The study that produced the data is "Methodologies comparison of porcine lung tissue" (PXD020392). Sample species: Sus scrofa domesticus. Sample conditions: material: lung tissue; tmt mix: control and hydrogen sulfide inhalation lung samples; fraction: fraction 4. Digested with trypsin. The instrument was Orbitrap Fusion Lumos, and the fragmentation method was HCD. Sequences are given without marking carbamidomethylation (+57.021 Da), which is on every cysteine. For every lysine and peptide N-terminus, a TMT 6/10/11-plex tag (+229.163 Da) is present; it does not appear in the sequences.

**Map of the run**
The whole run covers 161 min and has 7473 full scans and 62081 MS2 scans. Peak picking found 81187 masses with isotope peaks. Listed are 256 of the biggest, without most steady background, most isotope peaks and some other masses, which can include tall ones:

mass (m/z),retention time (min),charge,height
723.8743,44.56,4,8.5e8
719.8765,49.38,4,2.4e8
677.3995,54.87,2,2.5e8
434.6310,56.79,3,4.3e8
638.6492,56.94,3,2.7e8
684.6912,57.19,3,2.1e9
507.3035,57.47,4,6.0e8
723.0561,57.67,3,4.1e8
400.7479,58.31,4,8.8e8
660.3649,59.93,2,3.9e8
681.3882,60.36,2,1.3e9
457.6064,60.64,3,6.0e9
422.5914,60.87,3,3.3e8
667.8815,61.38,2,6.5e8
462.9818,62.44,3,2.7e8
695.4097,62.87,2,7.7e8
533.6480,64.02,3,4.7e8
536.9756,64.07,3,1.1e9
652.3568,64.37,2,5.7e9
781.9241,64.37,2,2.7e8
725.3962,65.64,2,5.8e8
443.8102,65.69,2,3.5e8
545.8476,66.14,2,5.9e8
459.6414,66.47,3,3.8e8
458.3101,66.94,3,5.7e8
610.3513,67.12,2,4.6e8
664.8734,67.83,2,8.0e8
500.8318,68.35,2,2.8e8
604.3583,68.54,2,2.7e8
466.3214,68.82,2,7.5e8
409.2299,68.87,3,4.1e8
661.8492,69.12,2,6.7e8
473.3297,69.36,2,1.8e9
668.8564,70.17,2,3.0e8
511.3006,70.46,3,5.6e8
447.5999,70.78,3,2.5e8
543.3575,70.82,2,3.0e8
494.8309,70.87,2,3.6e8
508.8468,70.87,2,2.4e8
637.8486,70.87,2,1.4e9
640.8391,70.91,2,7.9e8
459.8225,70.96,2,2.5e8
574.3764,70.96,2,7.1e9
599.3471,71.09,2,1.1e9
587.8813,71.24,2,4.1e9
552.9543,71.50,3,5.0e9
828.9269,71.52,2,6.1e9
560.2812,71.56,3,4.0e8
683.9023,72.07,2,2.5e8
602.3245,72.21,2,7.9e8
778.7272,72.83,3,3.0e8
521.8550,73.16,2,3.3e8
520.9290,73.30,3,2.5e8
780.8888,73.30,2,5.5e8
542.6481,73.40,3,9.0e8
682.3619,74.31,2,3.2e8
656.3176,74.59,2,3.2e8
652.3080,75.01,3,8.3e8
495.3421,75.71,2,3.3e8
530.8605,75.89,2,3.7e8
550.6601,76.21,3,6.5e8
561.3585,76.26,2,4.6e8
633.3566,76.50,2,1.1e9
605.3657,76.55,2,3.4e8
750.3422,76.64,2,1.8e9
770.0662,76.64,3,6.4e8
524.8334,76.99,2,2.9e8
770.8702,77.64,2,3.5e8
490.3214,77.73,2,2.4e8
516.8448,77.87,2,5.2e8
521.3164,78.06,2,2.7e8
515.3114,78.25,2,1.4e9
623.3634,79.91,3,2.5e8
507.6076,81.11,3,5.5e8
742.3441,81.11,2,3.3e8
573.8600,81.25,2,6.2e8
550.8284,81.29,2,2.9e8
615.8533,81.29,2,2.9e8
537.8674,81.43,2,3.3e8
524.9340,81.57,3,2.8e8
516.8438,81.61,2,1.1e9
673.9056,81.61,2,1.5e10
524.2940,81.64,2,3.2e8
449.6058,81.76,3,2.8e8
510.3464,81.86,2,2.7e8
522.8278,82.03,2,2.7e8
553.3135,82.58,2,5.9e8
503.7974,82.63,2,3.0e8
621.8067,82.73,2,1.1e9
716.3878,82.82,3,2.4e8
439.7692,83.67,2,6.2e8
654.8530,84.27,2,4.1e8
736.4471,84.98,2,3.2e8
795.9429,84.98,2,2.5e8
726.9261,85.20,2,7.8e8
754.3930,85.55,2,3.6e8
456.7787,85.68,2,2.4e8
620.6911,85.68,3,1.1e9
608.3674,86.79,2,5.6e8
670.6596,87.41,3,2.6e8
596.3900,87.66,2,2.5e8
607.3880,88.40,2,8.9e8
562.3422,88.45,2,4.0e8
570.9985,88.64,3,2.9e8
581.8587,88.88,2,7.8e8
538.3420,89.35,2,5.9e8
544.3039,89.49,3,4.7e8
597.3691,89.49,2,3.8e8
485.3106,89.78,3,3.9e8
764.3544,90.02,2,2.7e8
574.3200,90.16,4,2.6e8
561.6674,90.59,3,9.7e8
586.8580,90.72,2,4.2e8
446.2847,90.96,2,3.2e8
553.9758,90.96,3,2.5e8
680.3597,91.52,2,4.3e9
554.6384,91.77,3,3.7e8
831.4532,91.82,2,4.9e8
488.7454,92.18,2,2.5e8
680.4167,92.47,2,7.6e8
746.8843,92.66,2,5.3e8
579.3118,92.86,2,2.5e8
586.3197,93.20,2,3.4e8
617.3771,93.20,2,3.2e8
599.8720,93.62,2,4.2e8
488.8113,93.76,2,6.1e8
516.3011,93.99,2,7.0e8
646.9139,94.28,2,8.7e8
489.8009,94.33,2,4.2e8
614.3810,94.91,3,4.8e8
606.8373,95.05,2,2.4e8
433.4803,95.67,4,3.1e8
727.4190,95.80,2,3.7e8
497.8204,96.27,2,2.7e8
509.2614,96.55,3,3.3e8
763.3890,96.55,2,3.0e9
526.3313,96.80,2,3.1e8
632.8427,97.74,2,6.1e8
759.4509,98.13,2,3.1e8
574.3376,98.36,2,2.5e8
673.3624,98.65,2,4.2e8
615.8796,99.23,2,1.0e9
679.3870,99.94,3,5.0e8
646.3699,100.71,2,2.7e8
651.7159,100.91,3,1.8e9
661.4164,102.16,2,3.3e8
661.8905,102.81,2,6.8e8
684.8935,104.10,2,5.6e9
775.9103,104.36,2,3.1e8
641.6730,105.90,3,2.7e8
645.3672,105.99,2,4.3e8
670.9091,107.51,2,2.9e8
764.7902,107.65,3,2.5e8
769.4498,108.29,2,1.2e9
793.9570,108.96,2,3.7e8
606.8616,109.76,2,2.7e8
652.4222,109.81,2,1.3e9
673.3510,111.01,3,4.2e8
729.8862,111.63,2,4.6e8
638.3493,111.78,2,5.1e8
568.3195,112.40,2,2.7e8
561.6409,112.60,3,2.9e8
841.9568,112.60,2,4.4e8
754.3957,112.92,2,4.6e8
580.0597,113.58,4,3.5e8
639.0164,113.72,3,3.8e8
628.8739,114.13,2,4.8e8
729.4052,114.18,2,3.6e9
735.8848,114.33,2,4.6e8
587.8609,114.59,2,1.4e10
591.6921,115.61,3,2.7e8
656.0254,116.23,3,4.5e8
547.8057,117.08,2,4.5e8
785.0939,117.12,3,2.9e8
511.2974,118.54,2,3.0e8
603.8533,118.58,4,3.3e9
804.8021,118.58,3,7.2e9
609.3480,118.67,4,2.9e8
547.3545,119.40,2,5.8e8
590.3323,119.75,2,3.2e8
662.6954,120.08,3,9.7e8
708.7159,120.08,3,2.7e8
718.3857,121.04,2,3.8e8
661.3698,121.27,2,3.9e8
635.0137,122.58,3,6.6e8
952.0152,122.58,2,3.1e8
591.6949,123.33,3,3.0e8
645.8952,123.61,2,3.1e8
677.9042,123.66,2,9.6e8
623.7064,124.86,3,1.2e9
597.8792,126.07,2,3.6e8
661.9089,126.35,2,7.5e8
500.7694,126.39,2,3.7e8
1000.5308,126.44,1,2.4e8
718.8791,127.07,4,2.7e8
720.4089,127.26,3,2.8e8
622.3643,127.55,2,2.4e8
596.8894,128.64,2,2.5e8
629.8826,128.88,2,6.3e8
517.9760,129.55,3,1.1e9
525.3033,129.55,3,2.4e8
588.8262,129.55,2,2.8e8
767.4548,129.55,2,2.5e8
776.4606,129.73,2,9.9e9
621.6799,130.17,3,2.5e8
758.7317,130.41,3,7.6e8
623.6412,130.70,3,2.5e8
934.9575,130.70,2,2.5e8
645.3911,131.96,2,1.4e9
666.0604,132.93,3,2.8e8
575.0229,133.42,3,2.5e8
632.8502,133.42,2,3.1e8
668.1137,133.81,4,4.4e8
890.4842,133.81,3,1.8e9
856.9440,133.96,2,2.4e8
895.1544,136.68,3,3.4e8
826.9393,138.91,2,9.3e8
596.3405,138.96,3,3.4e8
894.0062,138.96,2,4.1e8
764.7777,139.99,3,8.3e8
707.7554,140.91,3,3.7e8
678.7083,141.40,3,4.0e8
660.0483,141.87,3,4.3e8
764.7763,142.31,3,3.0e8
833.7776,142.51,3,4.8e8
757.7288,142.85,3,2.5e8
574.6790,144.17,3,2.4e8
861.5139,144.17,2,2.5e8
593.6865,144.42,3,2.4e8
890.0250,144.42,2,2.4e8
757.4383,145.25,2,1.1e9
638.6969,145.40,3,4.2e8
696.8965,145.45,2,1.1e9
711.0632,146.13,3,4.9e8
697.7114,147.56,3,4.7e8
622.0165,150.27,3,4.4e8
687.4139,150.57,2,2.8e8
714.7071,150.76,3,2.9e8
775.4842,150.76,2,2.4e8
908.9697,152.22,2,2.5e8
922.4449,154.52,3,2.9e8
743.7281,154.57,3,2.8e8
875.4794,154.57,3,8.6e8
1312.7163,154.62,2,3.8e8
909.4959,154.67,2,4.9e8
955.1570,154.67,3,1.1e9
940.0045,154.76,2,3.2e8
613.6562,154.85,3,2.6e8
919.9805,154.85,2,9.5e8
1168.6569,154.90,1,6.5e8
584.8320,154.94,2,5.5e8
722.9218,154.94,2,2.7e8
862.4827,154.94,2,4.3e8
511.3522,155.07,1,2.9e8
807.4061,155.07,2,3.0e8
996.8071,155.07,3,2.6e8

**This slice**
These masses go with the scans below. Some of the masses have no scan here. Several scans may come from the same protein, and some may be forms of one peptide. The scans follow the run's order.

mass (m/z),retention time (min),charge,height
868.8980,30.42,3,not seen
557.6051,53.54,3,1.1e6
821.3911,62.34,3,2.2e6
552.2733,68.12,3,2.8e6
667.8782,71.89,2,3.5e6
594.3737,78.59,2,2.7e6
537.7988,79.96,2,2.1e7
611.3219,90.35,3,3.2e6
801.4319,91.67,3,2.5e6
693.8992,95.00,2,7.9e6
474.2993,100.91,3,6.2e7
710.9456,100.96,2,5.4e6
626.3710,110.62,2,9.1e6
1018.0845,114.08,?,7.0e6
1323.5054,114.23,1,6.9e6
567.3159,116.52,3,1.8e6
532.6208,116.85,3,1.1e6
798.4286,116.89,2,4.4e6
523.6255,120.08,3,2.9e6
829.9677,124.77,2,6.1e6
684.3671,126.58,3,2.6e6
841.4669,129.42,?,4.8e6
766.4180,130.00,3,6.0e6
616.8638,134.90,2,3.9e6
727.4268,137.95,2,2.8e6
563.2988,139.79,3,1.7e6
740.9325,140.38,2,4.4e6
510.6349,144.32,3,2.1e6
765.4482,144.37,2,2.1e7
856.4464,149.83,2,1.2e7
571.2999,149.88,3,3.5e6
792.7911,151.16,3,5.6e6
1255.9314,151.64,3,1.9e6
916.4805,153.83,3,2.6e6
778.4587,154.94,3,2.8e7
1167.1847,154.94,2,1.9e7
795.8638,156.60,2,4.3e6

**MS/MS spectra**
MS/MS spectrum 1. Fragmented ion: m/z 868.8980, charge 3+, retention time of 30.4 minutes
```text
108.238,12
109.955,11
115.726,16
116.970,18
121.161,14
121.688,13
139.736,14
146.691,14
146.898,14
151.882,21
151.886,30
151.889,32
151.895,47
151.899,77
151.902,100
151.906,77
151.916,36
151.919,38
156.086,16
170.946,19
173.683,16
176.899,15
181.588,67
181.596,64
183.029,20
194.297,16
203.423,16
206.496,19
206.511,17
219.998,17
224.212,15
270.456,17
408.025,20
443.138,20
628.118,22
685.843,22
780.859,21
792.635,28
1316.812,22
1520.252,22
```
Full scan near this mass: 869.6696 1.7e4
Labelled peaks: no ion series assigned
Possible peptides: no peptide assigned

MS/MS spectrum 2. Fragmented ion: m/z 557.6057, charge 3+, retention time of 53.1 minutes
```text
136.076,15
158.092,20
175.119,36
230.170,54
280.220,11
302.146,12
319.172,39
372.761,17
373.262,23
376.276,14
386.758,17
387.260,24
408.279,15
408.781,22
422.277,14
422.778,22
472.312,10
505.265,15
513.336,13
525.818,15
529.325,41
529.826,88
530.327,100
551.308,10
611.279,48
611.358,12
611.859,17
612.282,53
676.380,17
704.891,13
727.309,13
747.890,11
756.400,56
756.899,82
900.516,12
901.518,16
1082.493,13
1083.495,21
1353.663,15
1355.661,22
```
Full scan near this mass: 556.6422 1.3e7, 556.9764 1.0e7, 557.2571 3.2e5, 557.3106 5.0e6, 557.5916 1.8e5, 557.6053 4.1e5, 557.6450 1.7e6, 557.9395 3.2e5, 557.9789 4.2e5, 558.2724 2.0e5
Labelled peaks: 230.170: cleaved tag; 612.282: y11 2+; 175.119: y1; 158.092: y1-NH3; 505.265: b3
Possible peptides:
  AM(+15.99)GLAEEDEHAPR - 90%

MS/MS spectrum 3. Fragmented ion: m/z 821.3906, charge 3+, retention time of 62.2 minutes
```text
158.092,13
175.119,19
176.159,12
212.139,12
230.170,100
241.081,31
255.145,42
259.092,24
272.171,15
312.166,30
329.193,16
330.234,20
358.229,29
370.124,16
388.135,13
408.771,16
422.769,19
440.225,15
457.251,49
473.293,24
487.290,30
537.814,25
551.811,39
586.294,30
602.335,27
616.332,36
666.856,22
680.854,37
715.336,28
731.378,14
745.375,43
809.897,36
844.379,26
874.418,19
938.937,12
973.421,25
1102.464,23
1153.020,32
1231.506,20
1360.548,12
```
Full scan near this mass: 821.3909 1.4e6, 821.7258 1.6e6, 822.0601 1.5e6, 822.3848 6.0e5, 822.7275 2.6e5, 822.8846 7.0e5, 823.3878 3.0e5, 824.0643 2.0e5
Labelled peaks: 230.170: cleaved tag; 457.251: y4; 745.375: b8 2+; 255.145: y2-NH3; 551.811: b5 2+; 680.854: b7 2+; 809.897: b9 2+; 616.332: b6 2+; 241.081: EE-H2O internal; 312.166: y3-NH3; 586.294: y5; 487.290: b4 2+; 358.229: b1; 715.336: y6; 844.379: y7; 973.421: y8; 259.092: EE internal; 1102.464: y9; 1231.506: y10; 330.234: a1; 422.769: b3 2+; 874.418: b10 2+; 175.119: y1; 329.193: y3; 370.124: EEE-H2O internal; 440.225: y4-NH3; 272.171: y2; 388.135: EEE internal; 158.092: y1-NH3; 1360.548: y11; 938.937: b11 2+
Possible peptides:
  QKEEEEEEEEEEQGPR - 99%

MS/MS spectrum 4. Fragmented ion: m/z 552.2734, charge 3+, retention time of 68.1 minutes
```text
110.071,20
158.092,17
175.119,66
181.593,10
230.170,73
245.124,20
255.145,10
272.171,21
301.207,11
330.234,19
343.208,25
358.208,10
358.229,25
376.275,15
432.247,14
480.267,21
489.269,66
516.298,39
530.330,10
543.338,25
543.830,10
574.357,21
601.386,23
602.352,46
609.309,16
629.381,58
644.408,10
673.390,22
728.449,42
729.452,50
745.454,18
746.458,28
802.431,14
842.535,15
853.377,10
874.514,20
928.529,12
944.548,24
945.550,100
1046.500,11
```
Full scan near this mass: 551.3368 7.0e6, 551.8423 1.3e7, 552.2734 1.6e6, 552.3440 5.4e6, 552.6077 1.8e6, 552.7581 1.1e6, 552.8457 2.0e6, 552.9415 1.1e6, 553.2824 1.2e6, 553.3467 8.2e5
Labelled peaks: 230.170: cleaved tag; 175.119: y1; 489.269: b3; 602.352: b4; 343.208: y3; 673.390: b5; 272.171: y2; 574.357: a4; 480.267: y4; 110.071: Imm-H; 158.092: y1-NH3; 609.309: y5; 432.247: b2; 802.431: b6; 301.207: b1; 1046.500: b8; 255.145: y2-NH3; 853.377: y7
Possible peptides:
  AMGLAEEDEHAPR - 99%

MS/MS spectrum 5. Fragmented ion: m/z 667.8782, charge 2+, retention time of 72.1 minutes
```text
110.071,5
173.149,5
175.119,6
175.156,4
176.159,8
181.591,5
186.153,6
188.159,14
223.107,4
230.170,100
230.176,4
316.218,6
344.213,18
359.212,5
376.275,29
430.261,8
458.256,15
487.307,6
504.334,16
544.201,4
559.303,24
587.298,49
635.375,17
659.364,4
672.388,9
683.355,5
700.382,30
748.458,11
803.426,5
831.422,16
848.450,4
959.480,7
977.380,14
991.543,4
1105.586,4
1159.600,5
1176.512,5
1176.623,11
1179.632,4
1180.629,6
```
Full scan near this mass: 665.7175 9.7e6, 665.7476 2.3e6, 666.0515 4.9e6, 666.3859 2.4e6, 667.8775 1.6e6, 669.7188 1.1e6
Labelled peaks: 230.170: cleaved tag; 587.298: b3; 700.382: b4; 376.275: y1; 559.303: a3; 344.213: b1; 635.375: y3; 504.334: y2; 831.422: b5; 458.256: b2; 748.458: y4; 672.388: a4; 430.261: a2; 959.480: b6; 316.218: a1; 487.307: y2-NH3; 683.355: b4-NH3; 803.426: a5; 659.364: parent-NH3 2+; 991.543: y6
Possible peptides:
  NNELMQK - 99%

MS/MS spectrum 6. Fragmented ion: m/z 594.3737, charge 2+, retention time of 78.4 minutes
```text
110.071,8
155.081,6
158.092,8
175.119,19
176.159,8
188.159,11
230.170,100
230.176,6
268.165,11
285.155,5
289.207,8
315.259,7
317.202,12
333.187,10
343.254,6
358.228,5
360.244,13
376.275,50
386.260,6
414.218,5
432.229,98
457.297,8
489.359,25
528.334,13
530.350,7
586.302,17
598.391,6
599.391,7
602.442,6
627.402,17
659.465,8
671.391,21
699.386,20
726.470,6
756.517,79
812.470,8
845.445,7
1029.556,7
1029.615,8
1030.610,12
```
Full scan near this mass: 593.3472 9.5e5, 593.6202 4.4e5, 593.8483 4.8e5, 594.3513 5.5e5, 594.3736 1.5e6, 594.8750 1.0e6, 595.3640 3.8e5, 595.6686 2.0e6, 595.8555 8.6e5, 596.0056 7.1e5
Labelled peaks: 230.170: cleaved tag; 432.229: b2; 756.517: y5; 376.275: y1; 489.359: y2; 671.391: a5; 699.386: b5; 586.302: b4; 317.202: b1; 268.165: PGI internal; 812.470: b6; 659.465: y4; 289.207: a1; 155.081: PG internal; 602.442: y3; 414.218: b2-H2O
Possible peptides:
  SDPGIIK - 99%

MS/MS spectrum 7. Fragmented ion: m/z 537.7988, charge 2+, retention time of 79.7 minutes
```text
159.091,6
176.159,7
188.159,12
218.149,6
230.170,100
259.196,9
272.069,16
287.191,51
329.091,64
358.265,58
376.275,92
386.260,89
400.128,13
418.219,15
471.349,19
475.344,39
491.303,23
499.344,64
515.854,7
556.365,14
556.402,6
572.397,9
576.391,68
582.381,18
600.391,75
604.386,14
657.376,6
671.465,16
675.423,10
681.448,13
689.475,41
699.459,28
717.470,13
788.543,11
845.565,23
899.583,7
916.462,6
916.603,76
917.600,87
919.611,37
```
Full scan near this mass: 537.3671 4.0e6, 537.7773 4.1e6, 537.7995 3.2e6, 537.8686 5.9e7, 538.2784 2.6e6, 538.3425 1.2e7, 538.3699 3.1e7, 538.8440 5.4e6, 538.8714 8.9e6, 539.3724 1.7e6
Labelled peaks: 230.170: cleaved tag; 418.219: y3; 657.376: b4; 159.091: Imm-W
Possible peptides:
  LAQDGWR - 45%

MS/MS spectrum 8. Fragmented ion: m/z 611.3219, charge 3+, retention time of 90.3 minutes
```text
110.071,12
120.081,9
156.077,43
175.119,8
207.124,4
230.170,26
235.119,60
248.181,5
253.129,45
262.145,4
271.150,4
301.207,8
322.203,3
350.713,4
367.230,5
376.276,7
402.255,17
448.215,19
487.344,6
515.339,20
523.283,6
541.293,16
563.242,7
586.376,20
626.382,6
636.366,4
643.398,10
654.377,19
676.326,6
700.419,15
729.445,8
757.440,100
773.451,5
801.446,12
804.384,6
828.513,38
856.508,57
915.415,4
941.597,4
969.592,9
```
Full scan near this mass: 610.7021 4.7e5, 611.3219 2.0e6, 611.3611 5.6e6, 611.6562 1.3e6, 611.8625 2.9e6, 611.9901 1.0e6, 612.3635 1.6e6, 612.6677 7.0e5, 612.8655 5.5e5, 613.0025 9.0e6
Labelled peaks: 230.170: cleaved tag; 654.377: b4; 448.215: y4; 541.293: b3; 801.446: b5; 110.071: Imm-H; 120.081: Imm-F; 175.119: y1; 563.242: y5; 523.283: b3-H2O; 626.382: a4; 804.384: y7; 676.326: y6; 773.451: a5; 367.230: b1; 271.150: b3 2+; 262.145: b3-H2O 2+; 636.366: b4-H2O; 915.415: y8-NH3
Possible peptides:
  HSSLFVQQLDGSER - 99%

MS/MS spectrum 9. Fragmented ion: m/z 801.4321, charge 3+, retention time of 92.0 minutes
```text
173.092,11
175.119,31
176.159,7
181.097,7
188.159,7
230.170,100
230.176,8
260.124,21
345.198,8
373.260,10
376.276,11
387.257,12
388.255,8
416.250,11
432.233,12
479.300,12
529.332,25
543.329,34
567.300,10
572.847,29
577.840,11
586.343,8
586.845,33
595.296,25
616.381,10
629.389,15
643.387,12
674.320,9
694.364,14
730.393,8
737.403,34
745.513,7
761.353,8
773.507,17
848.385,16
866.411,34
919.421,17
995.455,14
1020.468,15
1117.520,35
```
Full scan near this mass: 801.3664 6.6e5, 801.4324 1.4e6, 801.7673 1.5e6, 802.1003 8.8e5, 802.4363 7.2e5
Labelled peaks: 230.170: cleaved tag; 1117.520: y12; 543.329: b5 2+; 586.845: b6 2+; 175.119: y1; 260.124: TAS internal; 773.507: b2; 919.421: y10; 848.385: y9; 1020.468: y11; 479.300: b4 2+; 643.387: b7 2+; 387.257: b2 2+; 577.840: b6-H2O 2+; 173.092: TA internal; 416.250: b1; 674.320: y7; 761.353: y8; 388.255: a1; 745.513: a2
Possible peptides:
  WKPSQSLPTASSGAGAQDR - 99%

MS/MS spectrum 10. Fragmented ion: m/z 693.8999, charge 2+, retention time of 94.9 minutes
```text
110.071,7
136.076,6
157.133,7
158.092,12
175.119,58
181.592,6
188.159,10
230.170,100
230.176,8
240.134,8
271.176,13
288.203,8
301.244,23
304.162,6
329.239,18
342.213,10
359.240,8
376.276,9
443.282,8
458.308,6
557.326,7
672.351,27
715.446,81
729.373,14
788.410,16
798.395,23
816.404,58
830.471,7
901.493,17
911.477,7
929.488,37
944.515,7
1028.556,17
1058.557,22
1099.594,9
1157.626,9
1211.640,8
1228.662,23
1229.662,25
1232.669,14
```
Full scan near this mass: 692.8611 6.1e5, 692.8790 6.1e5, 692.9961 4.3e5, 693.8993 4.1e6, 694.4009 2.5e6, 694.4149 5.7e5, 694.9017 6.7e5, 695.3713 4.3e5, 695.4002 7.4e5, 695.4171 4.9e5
Labelled peaks: 230.170: cleaved tag; 715.446: y7; 816.404: b6; 175.119: y1; 929.488: b7; 672.351: b4; 798.395: b6-H2O; 301.244: a1; 1058.557: y10; 329.239: b1; 1028.556: b8; 901.493: a7; 788.410: a6; 729.373: b5; 271.176: y2-NH3; 158.092: y1-NH3; 342.213: y3-NH3; 1099.594: b9; 359.240: y3; 443.282: b2; 288.203: y2; 557.326: b3; 911.477: b7-H2O; 944.515: y9; 830.471: y8; 458.308: y4
Possible peptides:
  VNNDGSLVALR - 99%

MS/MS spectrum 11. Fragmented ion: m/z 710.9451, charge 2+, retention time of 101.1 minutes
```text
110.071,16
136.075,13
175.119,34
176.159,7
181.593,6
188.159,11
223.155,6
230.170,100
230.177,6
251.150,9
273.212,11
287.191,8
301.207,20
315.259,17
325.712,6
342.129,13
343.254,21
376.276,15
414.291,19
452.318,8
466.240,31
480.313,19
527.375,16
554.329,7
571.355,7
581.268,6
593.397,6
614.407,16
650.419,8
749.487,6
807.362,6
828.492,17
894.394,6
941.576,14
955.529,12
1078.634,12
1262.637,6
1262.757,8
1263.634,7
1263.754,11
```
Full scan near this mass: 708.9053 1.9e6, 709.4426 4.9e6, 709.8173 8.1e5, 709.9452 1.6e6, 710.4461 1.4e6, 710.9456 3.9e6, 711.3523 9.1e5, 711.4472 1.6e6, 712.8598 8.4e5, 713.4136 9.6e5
Labelled peaks: 230.170: cleaved tag; 175.119: y1; 343.254: b1; 480.313: b2; 828.492: y8; 315.259: a1; 110.071: Imm-H; 941.576: y9; 1078.634: y10; 650.419: b4; 452.318: a2; 571.355: y5; 554.329: y5-NH3; 749.487: b5; 593.397: b3
Possible peptides:
  LHLGVTPSVIR - 99%

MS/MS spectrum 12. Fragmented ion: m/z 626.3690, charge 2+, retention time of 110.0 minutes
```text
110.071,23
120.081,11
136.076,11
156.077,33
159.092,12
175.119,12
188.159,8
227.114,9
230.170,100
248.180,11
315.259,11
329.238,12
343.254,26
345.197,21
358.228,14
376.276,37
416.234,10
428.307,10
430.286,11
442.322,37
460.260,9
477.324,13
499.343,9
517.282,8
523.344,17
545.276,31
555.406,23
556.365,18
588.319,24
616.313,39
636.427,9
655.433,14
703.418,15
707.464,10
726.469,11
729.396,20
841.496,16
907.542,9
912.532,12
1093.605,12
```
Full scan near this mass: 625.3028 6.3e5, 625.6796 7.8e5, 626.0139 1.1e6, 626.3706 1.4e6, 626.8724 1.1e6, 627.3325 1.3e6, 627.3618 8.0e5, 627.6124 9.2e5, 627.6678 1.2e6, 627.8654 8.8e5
Labelled peaks: 230.170: cleaved tag; 616.313: b4; 376.276: y1; 545.276: b3; 588.319: a4; 345.197: b1; 729.396: b5; 523.344: y2; 120.081: Imm-F; 707.464: y4; 416.234: b2; 907.542: y6; 636.427: y3; 517.282: a3
Possible peptides:
  DAEALFK - 99%

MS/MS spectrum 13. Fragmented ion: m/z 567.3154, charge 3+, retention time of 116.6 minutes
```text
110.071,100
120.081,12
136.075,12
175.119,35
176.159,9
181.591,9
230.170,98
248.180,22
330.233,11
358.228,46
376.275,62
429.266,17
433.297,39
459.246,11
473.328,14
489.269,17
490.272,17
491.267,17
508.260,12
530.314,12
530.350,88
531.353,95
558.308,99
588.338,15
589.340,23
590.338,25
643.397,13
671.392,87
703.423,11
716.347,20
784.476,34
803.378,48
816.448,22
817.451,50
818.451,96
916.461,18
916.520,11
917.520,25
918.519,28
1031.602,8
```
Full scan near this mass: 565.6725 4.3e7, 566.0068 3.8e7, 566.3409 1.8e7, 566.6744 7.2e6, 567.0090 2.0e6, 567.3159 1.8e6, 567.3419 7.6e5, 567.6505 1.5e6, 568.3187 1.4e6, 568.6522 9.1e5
Labelled peaks: 110.071: Imm-H; 558.308: b3; 230.170: cleaved tag; 671.392: b4; 803.378: y7; 358.228: b1; 175.119: y1; 784.476: b5; 716.347: y6; 916.461: y8; 429.266: b2; 643.397: a4; 530.314: a3; 120.081: Imm-F; 330.233: a1; 459.246: y3
Possible peptides:
  QAELLLSGAEFHR - 99%

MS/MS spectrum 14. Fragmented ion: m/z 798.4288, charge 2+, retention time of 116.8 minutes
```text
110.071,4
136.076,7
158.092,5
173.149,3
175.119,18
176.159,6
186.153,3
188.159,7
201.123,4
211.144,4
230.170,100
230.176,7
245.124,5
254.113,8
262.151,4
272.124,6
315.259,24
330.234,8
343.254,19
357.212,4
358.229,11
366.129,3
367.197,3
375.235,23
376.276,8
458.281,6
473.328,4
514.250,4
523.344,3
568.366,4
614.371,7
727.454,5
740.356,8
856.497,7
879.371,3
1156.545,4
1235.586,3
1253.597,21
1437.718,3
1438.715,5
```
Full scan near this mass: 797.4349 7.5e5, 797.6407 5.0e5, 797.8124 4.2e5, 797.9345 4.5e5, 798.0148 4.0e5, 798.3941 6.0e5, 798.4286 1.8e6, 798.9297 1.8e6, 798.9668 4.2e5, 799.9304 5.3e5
Labelled peaks: 230.170: cleaved tag; 315.259: a1; 375.235: y3; 1253.597: y11; 343.254: b1; 175.119: y1; 740.356: y6; 254.113: PSS-H2O internal; 856.497: b6; 136.076: Imm-Y; 614.371: b4; 272.124: PSS internal; 245.124: y2-NH3; 158.092: y1-NH3; 727.454: b5; 514.250: PSSIE internal; 1156.545: y10; 262.151: y2; 201.123: SI internal; 1235.586: y11-H2O; 366.129: YSD internal
Possible peptides:
  LPSSIEYSDISR - 99%

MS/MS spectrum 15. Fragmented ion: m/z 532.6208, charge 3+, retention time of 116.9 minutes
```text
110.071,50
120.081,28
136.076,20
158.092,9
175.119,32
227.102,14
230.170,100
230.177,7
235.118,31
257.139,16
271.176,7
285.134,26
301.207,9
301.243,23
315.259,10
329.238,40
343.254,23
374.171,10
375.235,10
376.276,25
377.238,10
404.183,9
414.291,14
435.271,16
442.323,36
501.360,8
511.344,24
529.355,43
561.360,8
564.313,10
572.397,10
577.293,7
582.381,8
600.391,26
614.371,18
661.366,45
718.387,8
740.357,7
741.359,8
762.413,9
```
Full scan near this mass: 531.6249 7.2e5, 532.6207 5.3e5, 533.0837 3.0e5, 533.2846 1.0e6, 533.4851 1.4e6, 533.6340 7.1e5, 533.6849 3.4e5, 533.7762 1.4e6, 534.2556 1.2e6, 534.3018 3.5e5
The same neutral mass as scan 14, in a different charge state and at about the same time. Recurring here: that scan's b1, b4, y1, y3 and y6.
Labelled peaks: 230.170: cleaved tag; 175.119: y1; 343.254: b1; 136.076: Imm-Y; 614.371: b4; 375.235: y3; 315.259: a1; 158.092: y1-NH3; 740.357: y6; 577.293: y5
Possible peptides:
  LPSSIEYSDISR - 99%
Probable co-eluting peptide: VLSAPPHFHFGQTNHTPEFLR (5+, m/z 533.08): 435.271: y3; 442.323: b2; 529.355: b3; 564.313: y4; 600.391: b4; 661.366: y5; 762.413: y6

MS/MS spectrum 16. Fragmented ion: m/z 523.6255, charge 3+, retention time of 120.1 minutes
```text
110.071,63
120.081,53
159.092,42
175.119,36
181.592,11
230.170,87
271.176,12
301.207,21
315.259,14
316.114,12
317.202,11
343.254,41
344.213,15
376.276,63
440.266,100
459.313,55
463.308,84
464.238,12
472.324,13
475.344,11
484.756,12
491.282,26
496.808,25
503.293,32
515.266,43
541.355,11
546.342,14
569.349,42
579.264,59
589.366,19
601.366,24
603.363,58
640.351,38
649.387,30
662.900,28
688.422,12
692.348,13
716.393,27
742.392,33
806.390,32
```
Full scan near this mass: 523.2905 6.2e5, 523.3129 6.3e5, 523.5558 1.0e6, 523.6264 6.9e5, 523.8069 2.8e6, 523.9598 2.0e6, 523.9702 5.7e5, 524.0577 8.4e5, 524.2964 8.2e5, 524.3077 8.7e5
Labelled peaks: 230.170: cleaved tag; 110.071: Imm-H; 120.081: Imm-F; 569.349: b3; 343.254: b1; 175.119: y1; 716.393: y6; 601.366: y5; 315.259: a1; 472.324: y4; 484.756: b6 2+; 316.114: DEA internal; 271.176: y2-NH3; 541.355: a3
Possible peptides:
  LPEFHDEALLR - 99%

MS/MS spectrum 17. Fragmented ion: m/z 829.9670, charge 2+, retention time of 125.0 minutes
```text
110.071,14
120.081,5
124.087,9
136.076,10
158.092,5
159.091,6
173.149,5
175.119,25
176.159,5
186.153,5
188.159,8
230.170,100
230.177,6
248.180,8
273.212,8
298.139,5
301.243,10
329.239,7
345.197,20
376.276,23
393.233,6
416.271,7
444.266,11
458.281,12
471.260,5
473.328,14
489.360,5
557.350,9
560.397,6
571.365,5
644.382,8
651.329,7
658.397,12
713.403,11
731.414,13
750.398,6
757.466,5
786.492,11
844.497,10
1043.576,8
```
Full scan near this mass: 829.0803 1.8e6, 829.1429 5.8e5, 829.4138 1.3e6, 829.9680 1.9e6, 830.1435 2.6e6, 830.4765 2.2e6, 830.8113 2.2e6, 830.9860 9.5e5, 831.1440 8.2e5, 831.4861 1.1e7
Labelled peaks: 230.170: cleaved tag; 175.119: y1; 458.281: b2; 658.397: b4; 301.243: a1; 844.497: b6; 329.239: b1; 571.365: b3; 158.092: y1-NH3; 757.466: b5
Possible peptides:
  VELSVSGQNLLDR - 99%
Probable co-eluting peptide: DVLSSLPM(+15.99)KPCPEAIK (3+, m/z 830.14): 376.276: y1; 444.266: b2; 489.360: y2; 557.350: b3; 560.397: y3; 644.382: b4; 731.414: b5; 786.492: y5; 1043.576: y7

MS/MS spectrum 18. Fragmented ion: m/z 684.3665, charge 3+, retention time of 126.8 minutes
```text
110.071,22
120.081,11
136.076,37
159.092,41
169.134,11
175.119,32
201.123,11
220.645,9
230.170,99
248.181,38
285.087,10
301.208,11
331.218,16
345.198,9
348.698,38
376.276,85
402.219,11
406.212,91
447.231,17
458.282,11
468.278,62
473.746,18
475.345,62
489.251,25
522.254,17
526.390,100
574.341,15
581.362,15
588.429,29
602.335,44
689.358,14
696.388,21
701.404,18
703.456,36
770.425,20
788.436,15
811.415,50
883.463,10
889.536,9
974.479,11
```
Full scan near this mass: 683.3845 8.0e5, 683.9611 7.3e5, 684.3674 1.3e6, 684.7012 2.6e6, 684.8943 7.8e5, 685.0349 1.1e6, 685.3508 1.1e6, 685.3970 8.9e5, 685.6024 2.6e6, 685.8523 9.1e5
Labelled peaks: 230.170: cleaved tag; 406.212: b5 2+; 376.276: y1; 468.278: b2; 475.345: y2; 811.415: b5; 159.092: Imm-W; 348.698: b4 2+; 136.076: Imm-Y; 703.456: y4; 588.429: y3; 110.071: Imm-H; 696.388: b4; 522.254: b7-H2O 2+; 331.218: b1; 581.362: b3; 974.479: b6; 889.536: y5
Possible peptides:
  THIDDYSTWDIVK - 99%
Probable co-eluting peptide: GDSLVSLSEEDLESGQR (3+, m/z 684.01): 175.119: y1; 402.219: b2; 447.231: y4; 489.251: b3; 602.335: b4; 689.358: y6; 701.404: b5; 788.436: b6

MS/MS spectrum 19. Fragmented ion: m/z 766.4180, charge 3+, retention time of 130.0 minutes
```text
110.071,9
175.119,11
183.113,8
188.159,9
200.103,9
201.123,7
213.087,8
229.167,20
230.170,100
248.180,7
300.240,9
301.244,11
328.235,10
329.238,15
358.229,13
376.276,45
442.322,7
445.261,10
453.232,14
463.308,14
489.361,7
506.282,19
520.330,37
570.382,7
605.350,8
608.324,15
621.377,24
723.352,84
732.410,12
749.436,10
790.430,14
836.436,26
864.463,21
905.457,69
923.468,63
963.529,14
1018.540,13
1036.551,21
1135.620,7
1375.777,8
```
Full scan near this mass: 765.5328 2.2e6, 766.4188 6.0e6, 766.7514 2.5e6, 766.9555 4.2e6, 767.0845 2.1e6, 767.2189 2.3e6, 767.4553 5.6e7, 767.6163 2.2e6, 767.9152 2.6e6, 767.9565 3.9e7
Labelled peaks: 230.170: cleaved tag; 723.352: b4; 905.457: b6-H2O; 923.468: b6; 376.276: y1; 520.330: y3; 836.436: b5; 621.377: y4; 864.463: y6; 1036.551: b7; 608.324: b3; 963.529: y7; 463.308: y2; 358.229: b1; 1018.540: b7-H2O; 732.410: y5-NH3; 749.436: y5; 445.261: b2; 200.103: AQ internal; 183.113: IS-H2O internal; 1135.620: b8; 201.123: IS internal
Possible peptides:
  QSYDISIVAQVDQTGSK - 99%

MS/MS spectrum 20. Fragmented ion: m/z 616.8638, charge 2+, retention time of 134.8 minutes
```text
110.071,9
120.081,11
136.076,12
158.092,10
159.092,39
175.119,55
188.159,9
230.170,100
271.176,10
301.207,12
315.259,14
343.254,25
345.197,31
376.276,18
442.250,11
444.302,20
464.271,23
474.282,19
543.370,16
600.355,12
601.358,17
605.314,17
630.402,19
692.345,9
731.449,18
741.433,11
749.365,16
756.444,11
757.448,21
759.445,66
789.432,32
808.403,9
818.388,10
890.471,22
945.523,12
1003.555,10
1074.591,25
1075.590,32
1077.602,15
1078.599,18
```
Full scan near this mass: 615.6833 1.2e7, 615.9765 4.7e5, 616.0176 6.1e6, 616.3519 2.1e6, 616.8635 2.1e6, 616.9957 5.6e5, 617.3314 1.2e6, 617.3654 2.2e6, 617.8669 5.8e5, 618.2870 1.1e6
Labelled peaks: 230.170: cleaved tag; 759.445: b5; 175.119: y1; 159.092: Imm-W; 789.432: y6; 343.254: b1; 890.471: y7; 444.302: b2; 630.402: b4; 474.282: y3; 731.449: a5; 543.370: b3; 315.259: a1; 945.523: b6; 741.433: b5-H2O; 271.176: y2-NH3; 158.092: y1-NH3
Possible peptides:
  LTVSEWLR - 99%

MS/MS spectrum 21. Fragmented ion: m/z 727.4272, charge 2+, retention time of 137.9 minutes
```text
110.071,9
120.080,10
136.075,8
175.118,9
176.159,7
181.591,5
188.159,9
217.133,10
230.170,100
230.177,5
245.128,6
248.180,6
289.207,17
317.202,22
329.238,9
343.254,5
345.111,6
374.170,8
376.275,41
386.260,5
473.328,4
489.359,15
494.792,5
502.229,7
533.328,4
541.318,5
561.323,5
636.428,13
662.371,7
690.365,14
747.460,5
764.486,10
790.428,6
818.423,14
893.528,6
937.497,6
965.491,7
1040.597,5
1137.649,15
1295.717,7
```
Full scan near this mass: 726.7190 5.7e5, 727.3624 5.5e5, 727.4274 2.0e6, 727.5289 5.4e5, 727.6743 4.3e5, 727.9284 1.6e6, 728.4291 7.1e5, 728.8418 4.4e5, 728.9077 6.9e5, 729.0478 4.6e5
Labelled peaks: 230.170: cleaved tag; 376.275: y1; 317.202: b1; 289.207: a1; 1137.649: y7; 489.359: y2; 818.423: b5; 690.365: b4; 636.428: y3; 764.486: y4; 217.133: PF-CO internal; 120.080: Imm-F; 374.170: PFE internal; 965.491: b6; 662.371: a4; 502.229: PFEQ internal; 937.497: a6; 245.128: PF internal; 893.528: y5; 790.428: a5; 386.260: a2; 1040.597: y6; 561.323: b3; 747.460: y4-NH3; 533.328: a3
Possible peptides:
  SPFEQFLK - 99%

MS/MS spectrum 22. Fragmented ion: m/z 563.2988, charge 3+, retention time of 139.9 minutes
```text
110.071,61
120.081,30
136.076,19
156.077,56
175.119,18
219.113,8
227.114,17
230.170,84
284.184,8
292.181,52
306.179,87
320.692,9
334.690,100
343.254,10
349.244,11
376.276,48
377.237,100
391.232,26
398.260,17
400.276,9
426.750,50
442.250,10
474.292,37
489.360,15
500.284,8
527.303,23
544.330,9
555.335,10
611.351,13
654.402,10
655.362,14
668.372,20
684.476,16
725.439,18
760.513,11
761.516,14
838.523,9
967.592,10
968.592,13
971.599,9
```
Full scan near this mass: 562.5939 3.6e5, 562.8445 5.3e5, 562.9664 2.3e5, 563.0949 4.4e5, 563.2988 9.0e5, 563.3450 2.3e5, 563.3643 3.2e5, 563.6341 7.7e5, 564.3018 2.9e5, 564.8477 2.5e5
Labelled peaks: 334.690: b4 2+; 377.237: b1; 306.179: b3 2+; 230.170: cleaved tag; 110.071: Imm-H; 156.077: y1; 426.750: b6 2+; 474.292: b2; 120.081: Imm-F; 391.232: b5 2+; 668.372: b4; 136.076: Imm-Y; 227.114: y2; 611.351: b3; 349.244: a1; 219.113: AF internal; 500.284: b7 2+
Possible peptides:
  FPHGIAFLADYAH - 99%

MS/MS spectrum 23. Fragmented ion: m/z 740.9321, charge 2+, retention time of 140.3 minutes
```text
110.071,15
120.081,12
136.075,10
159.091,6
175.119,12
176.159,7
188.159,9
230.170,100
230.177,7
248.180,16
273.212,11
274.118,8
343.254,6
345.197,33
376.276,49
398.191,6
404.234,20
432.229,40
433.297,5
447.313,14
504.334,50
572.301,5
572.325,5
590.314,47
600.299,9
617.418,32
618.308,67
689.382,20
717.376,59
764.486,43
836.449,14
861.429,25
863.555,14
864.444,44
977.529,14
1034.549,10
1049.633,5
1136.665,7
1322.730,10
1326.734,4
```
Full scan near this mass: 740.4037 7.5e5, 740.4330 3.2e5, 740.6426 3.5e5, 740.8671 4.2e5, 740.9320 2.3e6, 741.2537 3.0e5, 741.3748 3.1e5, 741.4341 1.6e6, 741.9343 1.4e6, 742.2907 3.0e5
Labelled peaks: 230.170: cleaved tag; 618.308: b3; 717.376: b4; 504.334: y3; 376.276: y1; 590.314: a3; 864.444: b5; 764.486: y5; 432.229: b2; 345.197: b1; 617.418: y4; 404.234: a2; 689.382: a4; 977.529: b6; 447.313: y2; 836.449: a5; 863.555: y6; 120.081: Imm-F; 1034.549: b7; 600.299: b3-H2O; 274.118: SW internal; 1136.665: y8; 159.091: Imm-W; 1049.633: y7
Possible peptides:
  DSWVFLGAK - 99%

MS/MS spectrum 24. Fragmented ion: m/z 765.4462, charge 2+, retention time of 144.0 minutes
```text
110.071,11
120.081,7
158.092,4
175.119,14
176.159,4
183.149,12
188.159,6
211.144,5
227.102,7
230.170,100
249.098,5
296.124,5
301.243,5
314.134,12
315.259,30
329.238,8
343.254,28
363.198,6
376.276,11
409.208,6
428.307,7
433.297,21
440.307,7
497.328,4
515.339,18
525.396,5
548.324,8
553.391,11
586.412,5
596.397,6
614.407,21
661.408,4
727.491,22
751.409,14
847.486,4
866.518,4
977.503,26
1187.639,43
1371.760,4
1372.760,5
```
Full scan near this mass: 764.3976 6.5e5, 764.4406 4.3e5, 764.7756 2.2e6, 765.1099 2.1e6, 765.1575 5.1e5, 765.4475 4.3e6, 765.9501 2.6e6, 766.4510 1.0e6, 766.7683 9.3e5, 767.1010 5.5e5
Labelled peaks: 230.170: cleaved tag; 1187.639: y11; 315.259: a1; 343.254: b1; 977.503: y9; 751.409: y7; 175.119: y1; 314.134: PES internal; 553.391: b3; 440.307: b2; 120.081: Imm-F; 296.124: PES-H2O internal; 525.396: a3; 866.518: b6; 158.092: y1-NH3
Possible peptides:
  LPIPESITGFAR - 99%

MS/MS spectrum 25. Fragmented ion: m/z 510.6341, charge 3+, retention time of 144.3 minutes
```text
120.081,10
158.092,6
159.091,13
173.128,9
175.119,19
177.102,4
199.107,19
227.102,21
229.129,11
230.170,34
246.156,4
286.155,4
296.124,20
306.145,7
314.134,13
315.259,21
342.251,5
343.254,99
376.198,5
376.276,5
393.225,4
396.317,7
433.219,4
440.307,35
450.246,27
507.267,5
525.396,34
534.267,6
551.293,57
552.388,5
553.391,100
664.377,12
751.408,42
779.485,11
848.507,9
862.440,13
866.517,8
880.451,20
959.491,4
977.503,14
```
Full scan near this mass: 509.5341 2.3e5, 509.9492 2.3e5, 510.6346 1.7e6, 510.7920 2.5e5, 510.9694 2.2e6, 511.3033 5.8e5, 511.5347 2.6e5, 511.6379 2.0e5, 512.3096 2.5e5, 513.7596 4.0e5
Same neutral mass as scan 24, at another charge and at about the same time. Shared peaks include scan 24's b1, b2, b3, b6, y1, y7 and y9.
Labelled peaks: 553.391: b3; 343.254: b1; 551.293: y5; 751.408: y7; 440.307: b2; 230.170: cleaved tag; 525.396: a3; 450.246: y4; 227.102: PE internal; 315.259: a1; 296.124: PES-H2O internal; 880.451: y8; 175.119: y1; 199.107: PE-CO internal; 977.503: y9; 314.134: PES internal; 862.440: y8-H2O; 664.377: y6; 779.485: b5; 229.129: y2-NH3; 120.081: Imm-F; 848.507: b6-H2O; 866.517: b6; 306.145: TGF internal; 158.092: y1-NH3; 534.267: y5-NH3; 376.198: y3-NH3; 393.225: y3; 959.491: y9-H2O; 246.156: y2; 433.219: y4-NH3
Possible peptides:
  LPIPESITGFAR - 99%

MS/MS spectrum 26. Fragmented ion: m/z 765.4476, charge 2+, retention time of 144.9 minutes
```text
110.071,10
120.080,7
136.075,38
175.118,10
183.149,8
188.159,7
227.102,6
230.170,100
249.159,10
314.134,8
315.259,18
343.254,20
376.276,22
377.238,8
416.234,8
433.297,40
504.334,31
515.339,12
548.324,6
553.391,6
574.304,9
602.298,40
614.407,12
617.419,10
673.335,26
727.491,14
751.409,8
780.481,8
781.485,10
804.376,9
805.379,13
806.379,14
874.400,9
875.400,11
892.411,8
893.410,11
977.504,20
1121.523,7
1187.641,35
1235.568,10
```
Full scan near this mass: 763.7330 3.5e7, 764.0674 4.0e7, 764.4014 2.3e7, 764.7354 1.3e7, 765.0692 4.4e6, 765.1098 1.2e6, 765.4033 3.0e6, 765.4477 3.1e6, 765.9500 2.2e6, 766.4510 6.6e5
Same neutral mass as scan 25, at another charge. Recurring here: that scan's b1, b3, y1, y7 and y9.
Labelled peaks: 230.170: cleaved tag; 1187.641: y11; 977.504: y9; 343.254: b1; 315.259: a1; 175.118: y1; 751.409: y7; 120.080: Imm-F; 553.391: b3
Possible peptides:
  LPIPESITGFAR - 90%

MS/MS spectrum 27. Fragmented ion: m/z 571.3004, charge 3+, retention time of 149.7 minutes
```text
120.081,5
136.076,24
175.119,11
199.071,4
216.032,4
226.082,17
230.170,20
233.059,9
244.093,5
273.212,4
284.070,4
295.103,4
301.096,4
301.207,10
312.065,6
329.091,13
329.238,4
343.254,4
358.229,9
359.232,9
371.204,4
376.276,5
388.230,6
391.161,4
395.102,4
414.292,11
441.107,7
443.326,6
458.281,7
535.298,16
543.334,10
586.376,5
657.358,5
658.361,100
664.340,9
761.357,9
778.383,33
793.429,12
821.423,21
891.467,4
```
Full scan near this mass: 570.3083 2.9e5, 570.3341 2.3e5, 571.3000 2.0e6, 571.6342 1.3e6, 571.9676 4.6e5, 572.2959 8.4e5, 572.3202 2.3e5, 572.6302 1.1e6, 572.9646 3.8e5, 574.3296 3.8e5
Labelled peaks: 658.361: b4; 778.383: y6; 136.076: Imm-Y; 821.423: b5; 230.170: cleaved tag; 226.082: NE-H2O internal; 535.298: y4; 793.429: a5; 414.292: b2; 175.119: y1; 543.334: b3; 301.207: b1; 761.357: y6-NH3; 664.340: y5; 388.230: y3; 244.093: NE internal; 120.081: Imm-F; 371.204: y3-NH3; 391.161: NEF internal; 273.212: a1; 891.467: y7
Possible peptides:
  AIEDYINEFNVR - 99%

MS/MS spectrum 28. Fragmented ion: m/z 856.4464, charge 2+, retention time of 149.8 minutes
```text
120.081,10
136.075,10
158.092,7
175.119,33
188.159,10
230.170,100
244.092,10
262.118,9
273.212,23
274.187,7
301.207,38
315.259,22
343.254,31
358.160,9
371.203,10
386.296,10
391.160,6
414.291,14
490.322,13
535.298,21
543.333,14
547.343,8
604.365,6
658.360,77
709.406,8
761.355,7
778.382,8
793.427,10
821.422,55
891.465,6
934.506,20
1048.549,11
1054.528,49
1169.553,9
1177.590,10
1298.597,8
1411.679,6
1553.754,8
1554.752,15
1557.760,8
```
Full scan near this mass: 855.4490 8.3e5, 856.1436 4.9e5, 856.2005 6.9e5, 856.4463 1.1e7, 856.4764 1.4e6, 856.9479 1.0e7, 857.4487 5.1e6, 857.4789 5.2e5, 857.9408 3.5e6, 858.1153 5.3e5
Same neutral mass as scan 27, in a different charge state and at about the same time. Recurring here: scan 27's b2, b3, b4, b5, y1, y4, y6 and y7.
Labelled peaks: 230.170: cleaved tag; 658.360: b4; 821.422: b5; 1054.528: y8; 301.207: b1; 175.119: y1; 273.212: a1; 535.298: y4; 934.506: b6; 414.291: b2; 543.333: b3; 1048.549: b7; 120.081: Imm-F; 244.092: NE internal; 1177.590: b8; 136.075: Imm-Y; 371.203: y3-NH3; 793.427: a5; 386.296: a2; 1169.553: y9; 358.160: IED internal; 262.118: FN internal; 778.382: y6; 1298.597: y10; 274.187: y2; 158.092: y1-NH3; 761.355: y6-NH3; 391.160: NEF internal; 1411.679: y11; 891.465: y7
Possible peptides:
  AIEDYINEFNVR - 99%

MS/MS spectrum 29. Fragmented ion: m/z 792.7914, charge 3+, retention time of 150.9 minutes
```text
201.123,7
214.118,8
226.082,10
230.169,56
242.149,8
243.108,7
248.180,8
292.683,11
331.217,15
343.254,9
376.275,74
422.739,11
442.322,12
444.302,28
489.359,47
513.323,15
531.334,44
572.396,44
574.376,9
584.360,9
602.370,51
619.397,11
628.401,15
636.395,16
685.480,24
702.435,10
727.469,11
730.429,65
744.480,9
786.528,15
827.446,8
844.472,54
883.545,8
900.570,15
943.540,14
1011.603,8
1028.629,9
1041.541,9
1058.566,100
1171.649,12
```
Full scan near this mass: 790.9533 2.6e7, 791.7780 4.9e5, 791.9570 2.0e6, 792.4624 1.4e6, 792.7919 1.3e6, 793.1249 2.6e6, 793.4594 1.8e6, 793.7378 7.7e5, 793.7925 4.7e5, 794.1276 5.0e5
Labelled peaks: 1058.566: b8; 376.275: y1; 730.429: b5; 230.169: cleaved tag; 844.472: b6; 602.370: b4; 489.359: y2; 531.334: b3; 572.396: y3-CH4SO; 444.302: b2; 685.480: y4-CH4SO; 636.395: y3; 513.323: b3-H2O; 900.570: y6-CH4SO; 331.217: b1; 786.528: y5-CH4SO; 943.540: b7; 1171.649: b9; 702.435: a5; 584.360: b4-H2O; 1041.541: b8-NH3; 574.376: a4; 1028.629: y7-CH4SO; 214.118: NV internal; 827.446: b6-NH3; 242.149: LQ internal; 201.123: IS internal; 243.108: QN internal
Possible peptides:
  TISAQNVDILQNTLM(+15.99)IK - 99%

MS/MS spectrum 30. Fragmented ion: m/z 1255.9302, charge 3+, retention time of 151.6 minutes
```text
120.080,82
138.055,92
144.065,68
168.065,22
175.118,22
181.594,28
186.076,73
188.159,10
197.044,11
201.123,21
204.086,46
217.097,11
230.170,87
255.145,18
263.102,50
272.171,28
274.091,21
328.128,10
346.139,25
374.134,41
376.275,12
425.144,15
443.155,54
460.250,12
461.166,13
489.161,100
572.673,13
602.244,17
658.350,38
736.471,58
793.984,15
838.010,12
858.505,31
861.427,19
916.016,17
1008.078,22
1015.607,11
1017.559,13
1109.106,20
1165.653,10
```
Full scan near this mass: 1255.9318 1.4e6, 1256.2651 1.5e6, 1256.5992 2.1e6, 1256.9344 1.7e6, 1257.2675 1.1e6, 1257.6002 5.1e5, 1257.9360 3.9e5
Labelled peaks: no ion series assigned
Possible peptides: unknown

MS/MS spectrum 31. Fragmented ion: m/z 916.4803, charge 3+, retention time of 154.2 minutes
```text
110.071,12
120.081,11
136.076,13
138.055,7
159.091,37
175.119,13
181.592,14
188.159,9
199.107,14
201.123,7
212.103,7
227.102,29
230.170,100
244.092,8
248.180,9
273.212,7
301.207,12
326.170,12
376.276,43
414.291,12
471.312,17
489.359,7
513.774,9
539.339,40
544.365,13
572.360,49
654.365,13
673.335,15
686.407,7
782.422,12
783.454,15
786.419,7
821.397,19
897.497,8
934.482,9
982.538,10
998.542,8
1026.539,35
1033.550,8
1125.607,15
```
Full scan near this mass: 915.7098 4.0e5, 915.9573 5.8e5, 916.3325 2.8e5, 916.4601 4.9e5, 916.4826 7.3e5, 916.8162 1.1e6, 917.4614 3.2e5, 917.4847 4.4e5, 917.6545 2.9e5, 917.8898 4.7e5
Labelled peaks: 230.170: cleaved tag; 572.360: b4; 376.276: y1; 539.339: y2; 159.091: Imm-W; 1026.539: b8; 227.102: PE internal; 471.312: b3; 1125.607: b9; 783.454: b6; 199.107: TP internal; 136.076: Imm-Y; 544.365: a4; 654.365: y3; 782.422: y4; 301.207: b1; 326.170: PEV internal; 414.291: b2; 982.538: y6; 998.542: a8; 244.092: NE internal; 897.497: b7; 273.212: a1; 201.123: SL internal; 212.103: PN internal
Possible peptides:
  ALGTPNNEVWPEVESLQDYK - 99%

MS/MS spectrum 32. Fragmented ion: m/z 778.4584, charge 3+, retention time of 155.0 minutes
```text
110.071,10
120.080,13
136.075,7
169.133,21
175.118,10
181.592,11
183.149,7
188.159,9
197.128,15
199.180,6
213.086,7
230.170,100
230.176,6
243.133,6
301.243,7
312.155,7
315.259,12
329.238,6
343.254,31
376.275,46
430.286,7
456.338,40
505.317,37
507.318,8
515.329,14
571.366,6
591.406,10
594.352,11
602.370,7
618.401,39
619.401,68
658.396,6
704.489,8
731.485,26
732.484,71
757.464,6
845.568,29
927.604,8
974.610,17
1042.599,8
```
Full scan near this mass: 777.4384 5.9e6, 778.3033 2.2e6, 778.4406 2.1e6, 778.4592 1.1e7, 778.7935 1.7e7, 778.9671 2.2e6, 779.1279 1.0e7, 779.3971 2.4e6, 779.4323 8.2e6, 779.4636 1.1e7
Labelled peaks: 230.170: cleaved tag; 732.484: b4; 619.401: b3; 376.275: y1; 456.338: b2; 618.401: y3; 505.317: y2; 343.254: b1; 845.568: b5; 731.485: y4; 169.133: PV-CO internal; 974.610: b6; 197.128: PV internal; 315.259: a1; 591.406: a3; 704.489: a4; 927.604: y6; 312.155: DPV internal; 213.086: DP internal; 136.075: Imm-Y; 243.133: LE internal
Possible peptides:
  LLYLLESTEDPVIIEK - 99%

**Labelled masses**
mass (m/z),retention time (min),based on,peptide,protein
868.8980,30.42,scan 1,not assigned,-
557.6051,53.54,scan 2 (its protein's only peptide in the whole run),AM(+15.99)GLAEEDEHAPR,RFX5 (rests on one peptide)
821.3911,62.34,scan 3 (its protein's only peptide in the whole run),QKEEEEEEEEEEQGPR,PLEKHF1 (rests on one peptide)
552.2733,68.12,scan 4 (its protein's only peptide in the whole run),AMGLAEEDEHAPR,RFX5 (rests on one peptide)
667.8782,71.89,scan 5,NNELMQK,Serine/threonine-protein kinase PRP4 homolog (A0A4X1SNC9)
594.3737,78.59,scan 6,SDPGIIK,ZDHHC17
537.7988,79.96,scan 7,LAQDGWR (only a guess),"Alpha-galactosidase (A0A4X1W3P2), if the peptide is right"
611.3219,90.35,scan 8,HSSLFVQQLDGSER,Ubiquitin-protein ligase E3C (A0A4X1TXP0)
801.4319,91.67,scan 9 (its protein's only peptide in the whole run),WKPSQSLPTASSGAGAQDR,NEDD9 (rests on one peptide)
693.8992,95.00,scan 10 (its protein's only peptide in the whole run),VNNDGSLVALR,CDH13 (rests on one peptide)
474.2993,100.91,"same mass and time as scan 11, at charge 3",LHLGVTPSVIR,TPP1
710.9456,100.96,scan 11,LHLGVTPSVIR,TPP1
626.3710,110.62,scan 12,DAEALFK,CASP7
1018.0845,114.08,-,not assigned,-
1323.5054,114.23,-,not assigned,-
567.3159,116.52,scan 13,QAELLLSGAEFHR,TPP1
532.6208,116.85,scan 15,LPSSIEYSDISR,Ubiquitin-protein ligase E3C (A0A4X1TXP0)
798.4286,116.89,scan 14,LPSSIEYSDISR,Ubiquitin-protein ligase E3C (A0A4X1TXP0)
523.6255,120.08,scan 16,LPEFHDEALLR,Ubiquitin-protein ligase E3C (A0A4X1TXP0)
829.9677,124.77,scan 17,VELSVSGQNLLDR,Copine-2 (A0A8D2A7L6)
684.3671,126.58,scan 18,THIDDYSTWDIVK,ZDHHC17
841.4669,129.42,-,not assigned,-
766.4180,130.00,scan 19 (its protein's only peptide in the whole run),QSYDISIVAQVDQTGSK,CARM1 (rests on one peptide)
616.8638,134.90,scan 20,LTVSEWLR,CISD2
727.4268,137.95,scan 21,SPFEQFLK,FAM3D
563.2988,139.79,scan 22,FPHGIAFLADYAH,Alpha-galactosidase (A0A4X1W3P2)
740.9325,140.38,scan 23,DSWVFLGAK,FAM3D
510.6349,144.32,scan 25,LPIPESITGFAR,CISD2
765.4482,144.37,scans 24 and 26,LPIPESITGFAR,CISD2
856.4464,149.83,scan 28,AIEDYINEFNVR,Complement component C9 (A0A8D1TYD7)
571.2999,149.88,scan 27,AIEDYINEFNVR,Complement component C9 (A0A8D1TYD7)
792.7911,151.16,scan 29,TISAQNVDILQNTLM(+15.99)IK,Alpha-galactosidase (A0A4X1W3P2)
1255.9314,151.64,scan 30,not assigned,-
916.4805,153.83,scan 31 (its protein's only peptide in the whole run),ALGTPNNEVWPEVESLQDYK,CDK1 (rests on one peptide)
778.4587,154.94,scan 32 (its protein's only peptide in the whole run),LLYLLESTEDPVIIEK,ARMC10 (rests on one peptide)
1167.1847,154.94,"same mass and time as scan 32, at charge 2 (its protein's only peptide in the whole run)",LLYLLESTEDPVIIEK,ARMC10 (rests on one peptide)
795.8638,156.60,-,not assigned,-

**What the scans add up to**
- Scans 6 and 18: 2 peptides of Palmitoyltransferase (ZDHHC17, A0A4X1U4N4). These scans cover residues 51-63 and 408-414 of its 632 residues.
- Scans 8, 14, 15 and 16: 3 peptides of Ubiquitin-protein ligase E3C (A0A4X1TXP0). These scans cover residues 124-137, 219-230 and 1058-1068 of its 1084 residues.
- Scans 11 and 13: 2 peptides of Tripeptidyl-peptidase 1 (TPP1, A0A4X1SI30). These scans cover residues 138-150 and 206-216 of its 573 residues.
- Scans 20, 24, 25 and 26: 2 peptides of CDGSH iron-sulfur domain-containing protein 2 (CISD2, F1S108). These scans cover residues 21-40 of its 135 residues.
- Scans 21 and 23: 2 peptides of Actin-associated protein FAM107A (FAM3D, A0A5G2R7E3). These scans cover residues 176-184 and 190-197 of its 359 residues.
- Scans 22 and 29: 2 peptides of Alpha-galactosidase (A0A4X1W3P2). These scans cover residues 98-110 and 288-304 of its 436 residues. Scan 7 may belong here too.